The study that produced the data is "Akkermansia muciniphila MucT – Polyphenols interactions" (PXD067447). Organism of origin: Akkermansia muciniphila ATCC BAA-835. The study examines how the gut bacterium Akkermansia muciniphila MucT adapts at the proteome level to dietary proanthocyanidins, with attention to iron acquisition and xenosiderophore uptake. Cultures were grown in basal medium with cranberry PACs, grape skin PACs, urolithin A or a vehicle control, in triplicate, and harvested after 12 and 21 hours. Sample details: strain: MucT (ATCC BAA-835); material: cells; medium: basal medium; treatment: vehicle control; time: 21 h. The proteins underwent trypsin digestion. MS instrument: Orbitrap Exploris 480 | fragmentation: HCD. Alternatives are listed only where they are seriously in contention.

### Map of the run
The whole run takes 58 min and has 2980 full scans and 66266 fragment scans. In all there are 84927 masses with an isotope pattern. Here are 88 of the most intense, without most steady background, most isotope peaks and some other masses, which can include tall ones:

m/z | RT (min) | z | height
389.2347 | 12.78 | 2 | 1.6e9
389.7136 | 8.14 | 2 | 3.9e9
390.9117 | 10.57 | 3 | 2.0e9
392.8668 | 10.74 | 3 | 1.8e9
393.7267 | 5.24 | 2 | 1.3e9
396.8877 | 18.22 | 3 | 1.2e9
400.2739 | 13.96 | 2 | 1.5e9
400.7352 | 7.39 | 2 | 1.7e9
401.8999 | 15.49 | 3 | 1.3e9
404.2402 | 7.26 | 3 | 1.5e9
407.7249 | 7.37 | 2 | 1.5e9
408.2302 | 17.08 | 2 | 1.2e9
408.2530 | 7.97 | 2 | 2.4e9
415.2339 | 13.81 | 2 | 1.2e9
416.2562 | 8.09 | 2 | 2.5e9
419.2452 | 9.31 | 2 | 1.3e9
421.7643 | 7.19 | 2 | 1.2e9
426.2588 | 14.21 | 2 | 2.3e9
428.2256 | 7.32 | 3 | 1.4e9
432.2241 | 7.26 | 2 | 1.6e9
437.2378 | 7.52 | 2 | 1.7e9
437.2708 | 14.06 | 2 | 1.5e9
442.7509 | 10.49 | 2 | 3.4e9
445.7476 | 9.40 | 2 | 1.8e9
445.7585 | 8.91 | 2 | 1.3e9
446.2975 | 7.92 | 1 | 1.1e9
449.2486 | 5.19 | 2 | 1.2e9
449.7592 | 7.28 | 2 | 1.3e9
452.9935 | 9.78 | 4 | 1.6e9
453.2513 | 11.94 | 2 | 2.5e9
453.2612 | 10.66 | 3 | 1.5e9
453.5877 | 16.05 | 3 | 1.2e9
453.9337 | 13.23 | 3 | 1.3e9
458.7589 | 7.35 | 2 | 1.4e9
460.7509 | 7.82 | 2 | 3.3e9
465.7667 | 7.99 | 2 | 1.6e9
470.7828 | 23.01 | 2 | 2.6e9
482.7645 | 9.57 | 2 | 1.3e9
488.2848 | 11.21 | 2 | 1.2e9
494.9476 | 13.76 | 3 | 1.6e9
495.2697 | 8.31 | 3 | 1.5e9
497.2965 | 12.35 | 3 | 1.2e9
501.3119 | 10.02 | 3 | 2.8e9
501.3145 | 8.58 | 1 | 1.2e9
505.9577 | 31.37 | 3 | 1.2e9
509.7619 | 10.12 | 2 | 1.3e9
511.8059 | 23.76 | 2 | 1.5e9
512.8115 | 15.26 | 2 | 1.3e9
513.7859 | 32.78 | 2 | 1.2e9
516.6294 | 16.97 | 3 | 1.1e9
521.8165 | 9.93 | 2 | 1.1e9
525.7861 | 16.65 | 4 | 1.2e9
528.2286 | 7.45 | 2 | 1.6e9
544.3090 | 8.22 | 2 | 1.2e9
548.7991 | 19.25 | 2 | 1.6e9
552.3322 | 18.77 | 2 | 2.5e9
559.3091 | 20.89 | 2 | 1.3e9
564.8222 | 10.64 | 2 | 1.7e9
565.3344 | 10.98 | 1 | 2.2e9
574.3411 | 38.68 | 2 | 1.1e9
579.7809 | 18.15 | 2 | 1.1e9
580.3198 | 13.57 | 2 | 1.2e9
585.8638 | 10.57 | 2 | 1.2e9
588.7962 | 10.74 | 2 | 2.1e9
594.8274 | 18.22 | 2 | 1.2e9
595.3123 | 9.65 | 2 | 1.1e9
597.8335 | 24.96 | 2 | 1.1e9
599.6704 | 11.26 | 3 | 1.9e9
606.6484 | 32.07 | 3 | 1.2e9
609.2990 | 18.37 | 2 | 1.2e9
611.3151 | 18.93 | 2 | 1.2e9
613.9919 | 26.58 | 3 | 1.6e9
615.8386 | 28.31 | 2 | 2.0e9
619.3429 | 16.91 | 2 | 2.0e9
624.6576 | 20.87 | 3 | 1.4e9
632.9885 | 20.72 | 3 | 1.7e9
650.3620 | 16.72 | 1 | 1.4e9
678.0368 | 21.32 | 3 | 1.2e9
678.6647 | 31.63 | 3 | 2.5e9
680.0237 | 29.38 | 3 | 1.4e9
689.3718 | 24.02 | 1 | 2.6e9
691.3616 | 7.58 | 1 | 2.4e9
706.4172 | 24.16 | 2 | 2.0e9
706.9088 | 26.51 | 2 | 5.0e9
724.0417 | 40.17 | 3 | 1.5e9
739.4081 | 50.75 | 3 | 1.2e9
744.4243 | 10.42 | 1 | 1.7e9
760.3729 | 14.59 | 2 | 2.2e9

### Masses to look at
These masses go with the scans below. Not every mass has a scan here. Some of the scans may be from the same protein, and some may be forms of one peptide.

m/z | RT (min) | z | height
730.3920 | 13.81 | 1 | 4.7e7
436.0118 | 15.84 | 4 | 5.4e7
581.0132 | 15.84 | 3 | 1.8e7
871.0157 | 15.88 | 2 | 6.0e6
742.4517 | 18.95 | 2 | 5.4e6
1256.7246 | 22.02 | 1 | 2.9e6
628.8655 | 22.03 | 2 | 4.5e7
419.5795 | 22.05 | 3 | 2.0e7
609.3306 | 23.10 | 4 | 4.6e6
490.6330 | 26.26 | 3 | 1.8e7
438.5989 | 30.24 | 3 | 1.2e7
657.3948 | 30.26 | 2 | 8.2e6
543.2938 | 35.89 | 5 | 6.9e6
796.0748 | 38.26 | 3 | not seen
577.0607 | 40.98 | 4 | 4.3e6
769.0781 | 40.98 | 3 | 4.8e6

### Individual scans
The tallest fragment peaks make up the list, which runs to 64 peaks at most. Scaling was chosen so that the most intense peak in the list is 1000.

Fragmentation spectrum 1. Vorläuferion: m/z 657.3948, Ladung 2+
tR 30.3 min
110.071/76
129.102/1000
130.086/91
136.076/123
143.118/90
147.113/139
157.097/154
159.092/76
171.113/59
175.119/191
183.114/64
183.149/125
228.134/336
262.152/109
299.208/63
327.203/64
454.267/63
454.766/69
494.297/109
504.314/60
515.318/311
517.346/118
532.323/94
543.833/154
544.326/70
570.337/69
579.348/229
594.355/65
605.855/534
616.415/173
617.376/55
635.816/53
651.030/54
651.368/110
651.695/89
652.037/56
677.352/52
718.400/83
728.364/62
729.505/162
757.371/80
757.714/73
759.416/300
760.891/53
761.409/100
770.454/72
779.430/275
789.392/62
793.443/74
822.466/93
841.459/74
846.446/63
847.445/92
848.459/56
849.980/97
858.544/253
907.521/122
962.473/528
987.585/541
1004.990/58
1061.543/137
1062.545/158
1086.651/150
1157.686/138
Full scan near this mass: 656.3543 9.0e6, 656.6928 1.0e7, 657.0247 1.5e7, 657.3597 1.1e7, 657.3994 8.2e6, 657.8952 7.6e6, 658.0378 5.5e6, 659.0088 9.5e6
Candidate peptides:
1. GVAVEEIVKLTR (99%)
Protein: Carbamoyl phosphate synthase large chain (carB, B2UPH5)
Peak identities: 129.102 a2; 987.585 y8; 228.134 b3; 779.430 b8-H2O; 858.544 y7; 579.348 y10²⁺; 175.119 y1; 616.415 y5; 729.505 y6; 543.833 y9²⁺; 157.097 b2; 1086.651 y9; 1157.686 y10; 907.521 b9-H2O; 517.346 y4; 494.297 y8²⁺; 143.118 internal VA-CO; 454.766 b9-H2O²⁺ isotope; 570.337 b11²⁺; 327.203 b4; 299.208 a4; 454.267 b9-H2O²⁺; 171.113 internal VA
Apparently also in the isolation window: YRLVWEDVKYTPGTLK [z=3] - 147.113 y1; 515.318 y5; 532.323 b4; 718.400 b5; 847.445 b6; 962.473 b7; 1061.543 b8

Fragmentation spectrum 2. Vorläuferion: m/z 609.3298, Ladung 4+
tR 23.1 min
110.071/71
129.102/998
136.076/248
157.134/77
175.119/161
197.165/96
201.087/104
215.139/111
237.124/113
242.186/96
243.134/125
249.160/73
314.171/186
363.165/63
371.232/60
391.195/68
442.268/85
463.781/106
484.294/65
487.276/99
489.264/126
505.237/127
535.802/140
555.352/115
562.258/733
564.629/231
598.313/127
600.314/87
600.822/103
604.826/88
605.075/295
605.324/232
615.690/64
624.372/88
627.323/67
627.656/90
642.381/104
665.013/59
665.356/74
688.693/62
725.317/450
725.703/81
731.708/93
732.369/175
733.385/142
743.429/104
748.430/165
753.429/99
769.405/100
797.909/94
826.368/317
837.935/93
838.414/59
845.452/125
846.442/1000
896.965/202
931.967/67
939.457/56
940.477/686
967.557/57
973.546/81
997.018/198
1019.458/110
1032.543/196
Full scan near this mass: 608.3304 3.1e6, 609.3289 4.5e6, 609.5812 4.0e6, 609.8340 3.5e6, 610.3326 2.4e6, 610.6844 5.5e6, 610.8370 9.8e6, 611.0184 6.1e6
Candidate peptides:
1. KLEALSTPELREKITYGNSER (99%)
Protein: Carbamoyl phosphate synthase large chain (carB, B2UPH5)
Peak identities: 846.442 y14²⁺; 562.258 y5; 940.477 y16²⁺; 725.317 y6; 826.368 y7; 605.075 precursor-NH3⁴⁺; 136.076 imm Y; 605.324 precursor-NH3⁴⁺ isotope; 564.629 y14³⁺; 896.965 y15²⁺; 997.018 y17²⁺; 1032.543 y18²⁺; 314.171 internal LEA; 748.430 b13²⁺; 175.119 y1; 733.385 y12²⁺; 505.237 y4; 598.313 y15³⁺; 489.264 y12³⁺; 243.134 internal LE; 555.352 b5; 215.139 internal IT; 201.087 internal EA; 642.381 b6; 743.429 b7; 769.405 y20³⁺; 753.429 internal PELREK; 242.186 b2; 797.909 y13²⁺; 731.708 y19³⁺; 837.935 y14-NH3²⁺; 627.656 y16³⁺ isotope; 604.826 precursor-H2O⁴⁺; 624.372 b6-H2O; 442.268 b4; 391.195 y3; 627.323 y16³⁺; 931.967 y16-NH3²⁺; 363.165 y6²⁺; 688.693 y18³⁺; 371.232 b3; 665.013 y17³⁺; 939.457 y8

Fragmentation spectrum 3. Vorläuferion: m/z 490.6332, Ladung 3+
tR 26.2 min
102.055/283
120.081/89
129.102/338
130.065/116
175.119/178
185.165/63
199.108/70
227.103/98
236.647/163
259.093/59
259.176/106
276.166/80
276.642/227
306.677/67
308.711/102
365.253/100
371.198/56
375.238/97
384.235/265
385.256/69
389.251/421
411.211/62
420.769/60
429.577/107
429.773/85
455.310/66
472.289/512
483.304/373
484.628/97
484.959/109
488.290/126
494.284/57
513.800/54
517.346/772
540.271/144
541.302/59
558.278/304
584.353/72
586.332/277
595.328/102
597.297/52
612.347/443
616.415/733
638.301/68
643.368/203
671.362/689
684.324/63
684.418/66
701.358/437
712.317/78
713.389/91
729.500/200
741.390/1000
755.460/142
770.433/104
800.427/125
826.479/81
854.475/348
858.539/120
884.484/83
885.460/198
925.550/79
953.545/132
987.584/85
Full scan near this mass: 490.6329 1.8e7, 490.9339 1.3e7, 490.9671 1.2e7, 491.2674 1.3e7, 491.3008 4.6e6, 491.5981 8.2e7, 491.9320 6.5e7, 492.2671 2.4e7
Compared with scan 1, this peptide measures about 156.10 Da heavier. The peaks in common include that scan's y1, y4, y5, y6, y7 and y8. Moved by the same mass: scan 1's b3 to 384.235 (b4 here), b4 to 483.304 (b5 here).
Candidate peptides:
1. RGVAVEEIVKLTR (99%)
Protein: Carbamoyl phosphate synthase large chain (carB, B2UPH5)
Peak identities: 741.390 b7; 517.346 y4; 616.415 y5; 612.347 b6; 389.251 y3; 483.304 b5; 854.475 b8; 102.055 imm E; 384.235 b4; 729.500 y6; 175.119 y1; 953.545 b9; 858.539 y7; 484.959 precursor-NH3³⁺; 259.176 y4²⁺; 308.711 y5²⁺; 365.253 y6²⁺; 484.628 precursor-H2O³⁺; 713.389 a7; 987.584 y8; 429.773 y7²⁺; 826.479 a8; 276.166 y2; 925.550 a9; 584.353 a6; 306.677 b6²⁺; 455.310 a5; 420.769 y7-H2O²⁺; 259.093 internal EE; 371.198 b7²⁺
Apparently also in the isolation window: RQWSLVDNPSLR [z=3] - 375.238 y3; 472.289 y4; 558.278 b4; 586.332 y5; 671.362 b5; 701.358 y6; 770.433 b6; 800.427 y7; 885.460 b7

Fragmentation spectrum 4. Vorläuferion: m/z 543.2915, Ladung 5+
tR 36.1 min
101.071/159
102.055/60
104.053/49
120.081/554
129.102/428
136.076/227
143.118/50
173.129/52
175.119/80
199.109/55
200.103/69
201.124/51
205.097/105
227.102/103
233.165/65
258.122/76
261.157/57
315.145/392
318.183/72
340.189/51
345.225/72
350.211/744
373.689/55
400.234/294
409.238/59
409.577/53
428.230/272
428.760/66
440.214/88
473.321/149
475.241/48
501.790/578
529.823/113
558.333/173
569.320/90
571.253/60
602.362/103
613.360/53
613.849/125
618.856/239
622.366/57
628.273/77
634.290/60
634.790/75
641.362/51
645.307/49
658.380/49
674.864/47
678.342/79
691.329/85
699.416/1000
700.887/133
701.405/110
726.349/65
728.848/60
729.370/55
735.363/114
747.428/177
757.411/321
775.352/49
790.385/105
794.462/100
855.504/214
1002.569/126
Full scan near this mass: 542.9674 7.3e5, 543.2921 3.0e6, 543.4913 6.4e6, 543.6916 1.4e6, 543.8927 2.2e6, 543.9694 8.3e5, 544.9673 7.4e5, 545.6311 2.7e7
Candidate peptides:
1. QAKEMGFSDKYLAQIFGVPEKAVR (90%)
Protein: Carbamoyl phosphate synthase large chain (carB, B2UPH5)
Peak identities: 699.416 y6; 350.211 y6²⁺; 501.790 y9²⁺; 120.081 imm F; 136.076 imm Y; 855.504 y8; 558.333 y10²⁺; 101.071 a1; 473.321 y4; 1002.569 y9; 613.849 y11-NH3²⁺; 735.363 b13²⁺; 790.385 b14-H2O²⁺; 205.097 internal GF; 227.102 internal PE; 602.362 y5; 440.214 b4-NH3; 691.329 b12-NH3²⁺; 175.119 y1; 628.273 b6-NH3; 634.790 b11-NH3²⁺; 318.183 internal IFG; 345.225 y3; 200.103 b2; 726.349 b13-H2O²⁺; 634.290 b11-H2O²⁺; 102.055 imm E; 571.253 b5-NH3; 622.366 y11²⁺; 199.109 internal PE-CO; 613.360 y11-H2O²⁺; 775.352 b7-NH3; 645.307 b6; 104.053 imm M

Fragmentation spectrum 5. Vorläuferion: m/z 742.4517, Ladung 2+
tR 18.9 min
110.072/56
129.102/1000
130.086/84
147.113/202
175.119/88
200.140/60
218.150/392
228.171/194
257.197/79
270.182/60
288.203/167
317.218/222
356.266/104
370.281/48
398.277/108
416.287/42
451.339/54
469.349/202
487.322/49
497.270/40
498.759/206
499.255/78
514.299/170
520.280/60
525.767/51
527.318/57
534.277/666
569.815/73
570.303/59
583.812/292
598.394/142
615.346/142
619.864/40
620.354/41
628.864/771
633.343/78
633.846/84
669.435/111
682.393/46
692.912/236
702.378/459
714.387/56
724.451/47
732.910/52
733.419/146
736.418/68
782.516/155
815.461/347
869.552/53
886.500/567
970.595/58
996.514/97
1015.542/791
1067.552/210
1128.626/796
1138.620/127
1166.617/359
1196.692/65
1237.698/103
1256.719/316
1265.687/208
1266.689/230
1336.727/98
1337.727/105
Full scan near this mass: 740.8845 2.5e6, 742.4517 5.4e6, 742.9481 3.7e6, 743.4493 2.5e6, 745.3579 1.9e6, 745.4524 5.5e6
Candidate peptides:
1. VKKLEALSTPELR (90%)
Protein: Carbamoyl phosphate synthase large chain (carB, B2UPH5)
Peak identities: 1128.626 y10; 1015.542 y9; 628.864 y11²⁺; 886.500 y8; 702.378 y6; 815.461 y7; 1256.719 y11; 692.912 y12²⁺; 469.349 b4; 228.171 b2; 514.299 y4; 288.203 y2; 782.516 b7; 598.394 b5; 615.346 y5; 669.435 b6; 356.266 b3; 175.119 y1; 257.197 internal KK; 1196.692 b11; 970.595 b9; 451.339 b4-H2O; 869.552 b8; 370.281 internal KKL; 620.354 y11-NH3²⁺; 619.864 y11-H2O²⁺; 497.270 y4-NH3

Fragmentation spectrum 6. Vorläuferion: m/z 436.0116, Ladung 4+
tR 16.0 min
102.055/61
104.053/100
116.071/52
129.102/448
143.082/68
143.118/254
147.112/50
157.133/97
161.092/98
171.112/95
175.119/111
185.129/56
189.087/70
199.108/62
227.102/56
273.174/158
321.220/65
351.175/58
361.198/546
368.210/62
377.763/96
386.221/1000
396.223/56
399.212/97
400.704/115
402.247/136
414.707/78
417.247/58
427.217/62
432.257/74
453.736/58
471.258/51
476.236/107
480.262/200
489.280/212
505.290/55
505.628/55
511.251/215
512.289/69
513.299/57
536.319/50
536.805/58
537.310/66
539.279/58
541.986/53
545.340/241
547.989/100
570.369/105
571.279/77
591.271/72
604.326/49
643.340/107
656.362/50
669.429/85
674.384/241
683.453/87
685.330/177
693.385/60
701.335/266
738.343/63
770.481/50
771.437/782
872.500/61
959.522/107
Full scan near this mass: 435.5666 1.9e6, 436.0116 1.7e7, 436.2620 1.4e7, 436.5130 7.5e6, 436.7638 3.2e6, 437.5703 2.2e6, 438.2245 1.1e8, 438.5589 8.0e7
Compared with scan 5, the neutral mass is about 257.13 Da heavier. The peaks in common include that scan's b6. Moved by the same mass: that scan's y1 to 432.257 (y3 here), y2 to 545.340 (y4 here), y4 to 771.437 (y6 here), y6 to 959.522 (y8 here).
Candidate peptides:
1. VKKLEALSTPELREK (99%)
Protein: Carbamoyl phosphate synthase large chain (carB, B2UPH5)
Peak identities: 386.221 y6²⁺; 771.437 y6; 129.102 y1-H2O; 674.384 y5; 545.340 y4; 480.262 y8²⁺; 273.174 y4²⁺; 959.522 y8; 547.989 y14³⁺; 669.429 b6; 432.257 y3; 537.310 y9²⁺ isotope; 102.055 imm E; 693.385 y12²⁺; 536.805 y9²⁺; 505.628 y13³⁺ isotope; 505.290 y13³⁺; 471.258 y8-H2O²⁺; 147.112 y1

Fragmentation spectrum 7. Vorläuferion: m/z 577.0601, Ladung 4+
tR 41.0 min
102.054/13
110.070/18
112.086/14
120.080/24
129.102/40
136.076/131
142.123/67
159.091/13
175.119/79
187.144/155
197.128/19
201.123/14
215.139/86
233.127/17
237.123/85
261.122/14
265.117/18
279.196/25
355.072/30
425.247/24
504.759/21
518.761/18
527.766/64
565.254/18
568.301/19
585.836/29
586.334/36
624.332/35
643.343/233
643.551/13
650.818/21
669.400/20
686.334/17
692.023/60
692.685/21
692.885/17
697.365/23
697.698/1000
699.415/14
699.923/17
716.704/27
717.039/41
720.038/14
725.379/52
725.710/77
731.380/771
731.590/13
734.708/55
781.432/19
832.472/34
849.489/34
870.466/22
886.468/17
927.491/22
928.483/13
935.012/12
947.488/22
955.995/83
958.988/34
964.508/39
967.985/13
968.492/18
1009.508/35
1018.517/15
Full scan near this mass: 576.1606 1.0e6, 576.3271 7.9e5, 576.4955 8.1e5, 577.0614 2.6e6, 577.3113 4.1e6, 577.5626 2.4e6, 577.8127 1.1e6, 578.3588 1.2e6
Candidate peptides:
1. ITYGNSERFFQIYELLRR (90%)
Protein: Carbamoyl phosphate synthase large chain (carB, B2UPH5)
Peak identities: 697.698 y16³⁺; 731.380 y17³⁺; 643.343 y15³⁺; 187.144 a2; 136.076 imm Y; 215.139 b2; 237.123 internal TY-CO; 955.995 y15-NH3²⁺; 175.119 y1; 964.508 y15²⁺; 624.332 y14³⁺; 832.472 y6-NH3; 849.489 y6; 279.196 y4²⁺; 425.247 y6²⁺; 120.080 imm F; 927.491 y14-NH3²⁺; 870.466 y13-NH3²⁺; 669.400 y5-NH3; 197.128 b2-H2O; 265.117 internal TY; 692.885 y10²⁺; 112.086 imm R-NH3; 102.054 imm E

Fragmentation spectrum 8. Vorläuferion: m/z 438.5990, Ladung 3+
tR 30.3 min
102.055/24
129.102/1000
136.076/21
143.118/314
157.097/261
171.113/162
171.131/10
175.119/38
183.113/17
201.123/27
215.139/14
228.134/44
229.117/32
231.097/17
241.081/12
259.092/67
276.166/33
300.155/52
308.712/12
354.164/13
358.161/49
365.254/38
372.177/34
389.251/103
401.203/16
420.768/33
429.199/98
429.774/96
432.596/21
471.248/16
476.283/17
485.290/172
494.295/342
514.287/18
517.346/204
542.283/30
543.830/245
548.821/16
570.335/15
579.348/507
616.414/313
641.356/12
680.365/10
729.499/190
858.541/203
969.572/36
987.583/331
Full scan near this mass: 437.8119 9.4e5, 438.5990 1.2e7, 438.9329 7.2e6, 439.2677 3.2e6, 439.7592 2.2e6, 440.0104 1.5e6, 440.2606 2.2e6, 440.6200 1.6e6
The same neutral mass as scan 1, in a different charge state and at about the same time. Recurring here: that scan's y4, y5, y6, y7, y8, y8²⁺, y9²⁺ and y10²⁺.
Candidate peptides:
1. GVAVEEIVKLTR (99%)
Protein: Carbamoyl phosphate synthase large chain (carB, B2UPH5)
Peak identities: 129.102 a2; 579.348 y10²⁺; 494.295 y8²⁺; 987.583 y8; 143.118 internal VA-CO; 616.414 y5; 157.097 b2; 543.830 y9²⁺; 517.346 y4; 858.541 y7; 729.499 y6; 485.290 y8-H2O²⁺; 171.113 internal VA; 389.251 y3; 429.199 internal AVEE; 429.774 y7²⁺; 259.092 internal EE; 300.155 internal AVE; 358.161 internal VEE; 228.134 b3; 175.119 y1; 365.254 y6²⁺; 969.572 y8-H2O; 372.177 internal EEI; 420.768 y7-H2O²⁺; 276.166 y2; 229.117 internal VE; 201.123 internal VE-CO; 102.055 imm E; 432.596 precursor-H2O³⁺; 231.097 internal EE-CO; 471.248 internal VEEI; 570.335 b11²⁺; 215.139 internal LT; 354.164 internal EEI-H2O; 308.712 y5²⁺; 241.081 internal EE-H2O; 680.365 b7-H2O

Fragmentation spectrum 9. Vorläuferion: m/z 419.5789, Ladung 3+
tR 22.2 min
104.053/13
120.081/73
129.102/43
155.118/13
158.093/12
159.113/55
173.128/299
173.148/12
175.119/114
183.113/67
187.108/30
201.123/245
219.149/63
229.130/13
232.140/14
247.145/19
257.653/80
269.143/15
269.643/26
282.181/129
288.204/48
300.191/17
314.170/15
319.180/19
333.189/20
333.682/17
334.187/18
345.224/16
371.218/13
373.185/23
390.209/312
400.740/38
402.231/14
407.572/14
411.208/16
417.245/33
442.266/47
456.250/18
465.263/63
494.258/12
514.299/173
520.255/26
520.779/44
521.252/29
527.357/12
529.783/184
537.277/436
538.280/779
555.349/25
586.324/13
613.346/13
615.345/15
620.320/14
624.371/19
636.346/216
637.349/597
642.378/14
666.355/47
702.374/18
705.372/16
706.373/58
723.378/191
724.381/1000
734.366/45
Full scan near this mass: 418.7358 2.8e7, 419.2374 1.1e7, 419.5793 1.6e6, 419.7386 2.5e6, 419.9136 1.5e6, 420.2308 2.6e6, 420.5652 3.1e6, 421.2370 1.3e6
Compared with scan 5, this peptide measures about 227.17 Da lighter. Shared peaks include that scan's y1, y2, y4, y5 and y6. Shifted by that mass: that scan's b6 to 442.266 (b4 here), b7 to 555.349 (b5 here), b8 to 642.378 (b6 here).
Candidate peptides:
1. KLEALSTPELR (90%)
Protein: Carbamoyl phosphate synthase large chain (carB, B2UPH5)
Peak identities: 514.299 y4; 175.119 y1; 257.653 y4²⁺; 288.204 y2; 442.266 b4; 417.245 y3; 555.349 b5; 624.371 b6-H2O; 702.374 y6; 615.345 y5; 642.378 b6; 158.093 y1-NH3; 527.357 a5
Apparently also in the isolation window: ISVFGSAR [z=2] - 201.123 b2; 300.191 b3; 333.189 y3; 390.209 y4; 537.277 y5; 636.346 y6; 723.378 y7

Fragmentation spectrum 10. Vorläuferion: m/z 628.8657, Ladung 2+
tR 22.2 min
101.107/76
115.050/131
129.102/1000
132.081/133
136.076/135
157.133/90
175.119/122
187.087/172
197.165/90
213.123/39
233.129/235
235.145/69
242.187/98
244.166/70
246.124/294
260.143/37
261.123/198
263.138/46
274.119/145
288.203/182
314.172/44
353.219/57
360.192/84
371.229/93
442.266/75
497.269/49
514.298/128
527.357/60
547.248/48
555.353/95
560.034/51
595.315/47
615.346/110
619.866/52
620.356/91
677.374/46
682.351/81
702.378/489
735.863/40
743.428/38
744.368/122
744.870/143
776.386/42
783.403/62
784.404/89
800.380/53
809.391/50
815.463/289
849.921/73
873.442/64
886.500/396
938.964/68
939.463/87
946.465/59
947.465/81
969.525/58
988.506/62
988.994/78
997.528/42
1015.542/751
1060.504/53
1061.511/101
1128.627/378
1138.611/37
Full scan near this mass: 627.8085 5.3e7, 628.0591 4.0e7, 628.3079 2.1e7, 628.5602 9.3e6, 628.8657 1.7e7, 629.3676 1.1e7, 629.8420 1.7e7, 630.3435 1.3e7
The same neutral mass as scan 9, in a different charge state and at about the same time. Shared peaks include scan 9's b4, b5, y1, y2, y4, y5 and y6.
Candidate peptides:
1. KLEALSTPELR (99%)
Protein: Carbamoyl phosphate synthase large chain (carB, B2UPH5)
Peak identities: 1015.542 y9; 702.378 y6; 886.500 y8; 1128.627 y10; 815.463 y7; 288.203 y2; 514.298 y4; 175.119 y1; 615.346 y5; 242.187 b2; 555.353 b5; 371.229 b3; 620.356 precursor-NH3²⁺; 101.107 a1; 442.266 b4; 527.357 a5; 969.525 b9; 353.219 b3-H2O; 497.269 y4-NH3; 314.172 internal LEA; 997.528 y9-H2O; 743.428 b7
Apparently also in the isolation window: SWPYVMKEPSNKNYTSYKER [z=4] - 274.119 b2; 682.351 y5; 783.403 y6; 946.465 y7; 1060.504 y8

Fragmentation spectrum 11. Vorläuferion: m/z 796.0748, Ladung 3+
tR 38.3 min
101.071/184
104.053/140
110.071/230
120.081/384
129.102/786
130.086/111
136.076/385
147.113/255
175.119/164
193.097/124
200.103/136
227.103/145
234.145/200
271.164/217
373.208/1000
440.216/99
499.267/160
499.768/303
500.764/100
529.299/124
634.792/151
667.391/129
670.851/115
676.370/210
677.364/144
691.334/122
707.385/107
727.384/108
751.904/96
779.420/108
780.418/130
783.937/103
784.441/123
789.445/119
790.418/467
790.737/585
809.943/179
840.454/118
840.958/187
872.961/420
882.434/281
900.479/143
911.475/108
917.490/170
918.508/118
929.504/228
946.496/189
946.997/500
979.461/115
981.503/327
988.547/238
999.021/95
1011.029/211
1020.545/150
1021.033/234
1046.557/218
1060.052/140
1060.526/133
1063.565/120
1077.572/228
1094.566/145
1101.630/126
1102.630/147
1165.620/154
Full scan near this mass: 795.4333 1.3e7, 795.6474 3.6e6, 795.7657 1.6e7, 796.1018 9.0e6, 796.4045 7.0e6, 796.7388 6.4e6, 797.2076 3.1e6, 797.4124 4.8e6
Candidate peptides:
1. QAKEMGFSDKYLAQIFGVPEK (90%)
Protein: Carbamoyl phosphate synthase large chain (carB, B2UPH5)
Peak identities: 373.208 y3; 129.102 y1-H2O; 136.076 imm Y; 120.081 imm F; 147.113 y1; 988.547 y9; 676.370 y6; 101.071 a1; 1102.630 y10 isotope; 900.479 y8-NH3; 104.053 imm M; 200.103 b2; 1101.630 y10; 529.299 y5; 789.445 y7; 130.086 y1-NH3; 440.216 b4-NH3

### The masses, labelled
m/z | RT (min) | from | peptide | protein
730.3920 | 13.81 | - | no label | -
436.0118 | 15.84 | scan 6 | VKKLEALSTPELREK | carB
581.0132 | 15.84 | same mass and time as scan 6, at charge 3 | VKKLEALSTPELREK | carB
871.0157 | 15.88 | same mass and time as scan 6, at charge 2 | VKKLEALSTPELREK | carB
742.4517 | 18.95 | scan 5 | VKKLEALSTPELR | carB
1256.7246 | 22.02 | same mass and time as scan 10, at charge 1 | KLEALSTPELR | carB
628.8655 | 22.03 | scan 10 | KLEALSTPELR | carB
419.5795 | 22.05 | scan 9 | KLEALSTPELR | carB
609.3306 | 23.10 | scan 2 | KLEALSTPELREKITYGNSER | carB
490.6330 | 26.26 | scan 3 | RGVAVEEIVKLTR | carB
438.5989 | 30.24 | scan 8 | GVAVEEIVKLTR | carB
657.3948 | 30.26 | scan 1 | GVAVEEIVKLTR | carB
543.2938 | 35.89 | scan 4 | QAKEMGFSDKYLAQIFGVPEKAVR | carB
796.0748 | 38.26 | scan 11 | QAKEMGFSDKYLAQIFGVPEK | carB
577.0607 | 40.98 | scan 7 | ITYGNSERFFQIYELLRR | carB
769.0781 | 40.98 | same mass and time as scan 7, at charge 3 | ITYGNSERFFQIYELLRR | carB

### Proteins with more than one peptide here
- Scans 1, 2, 3, 4, 5, 6, 7, 8, 9, 10 and 11: 9 peptides of Carbamoyl phosphate synthase large chain (carB, B2UPH5). These scans cover residues 409-453 and 487-510 of its 1064 residues.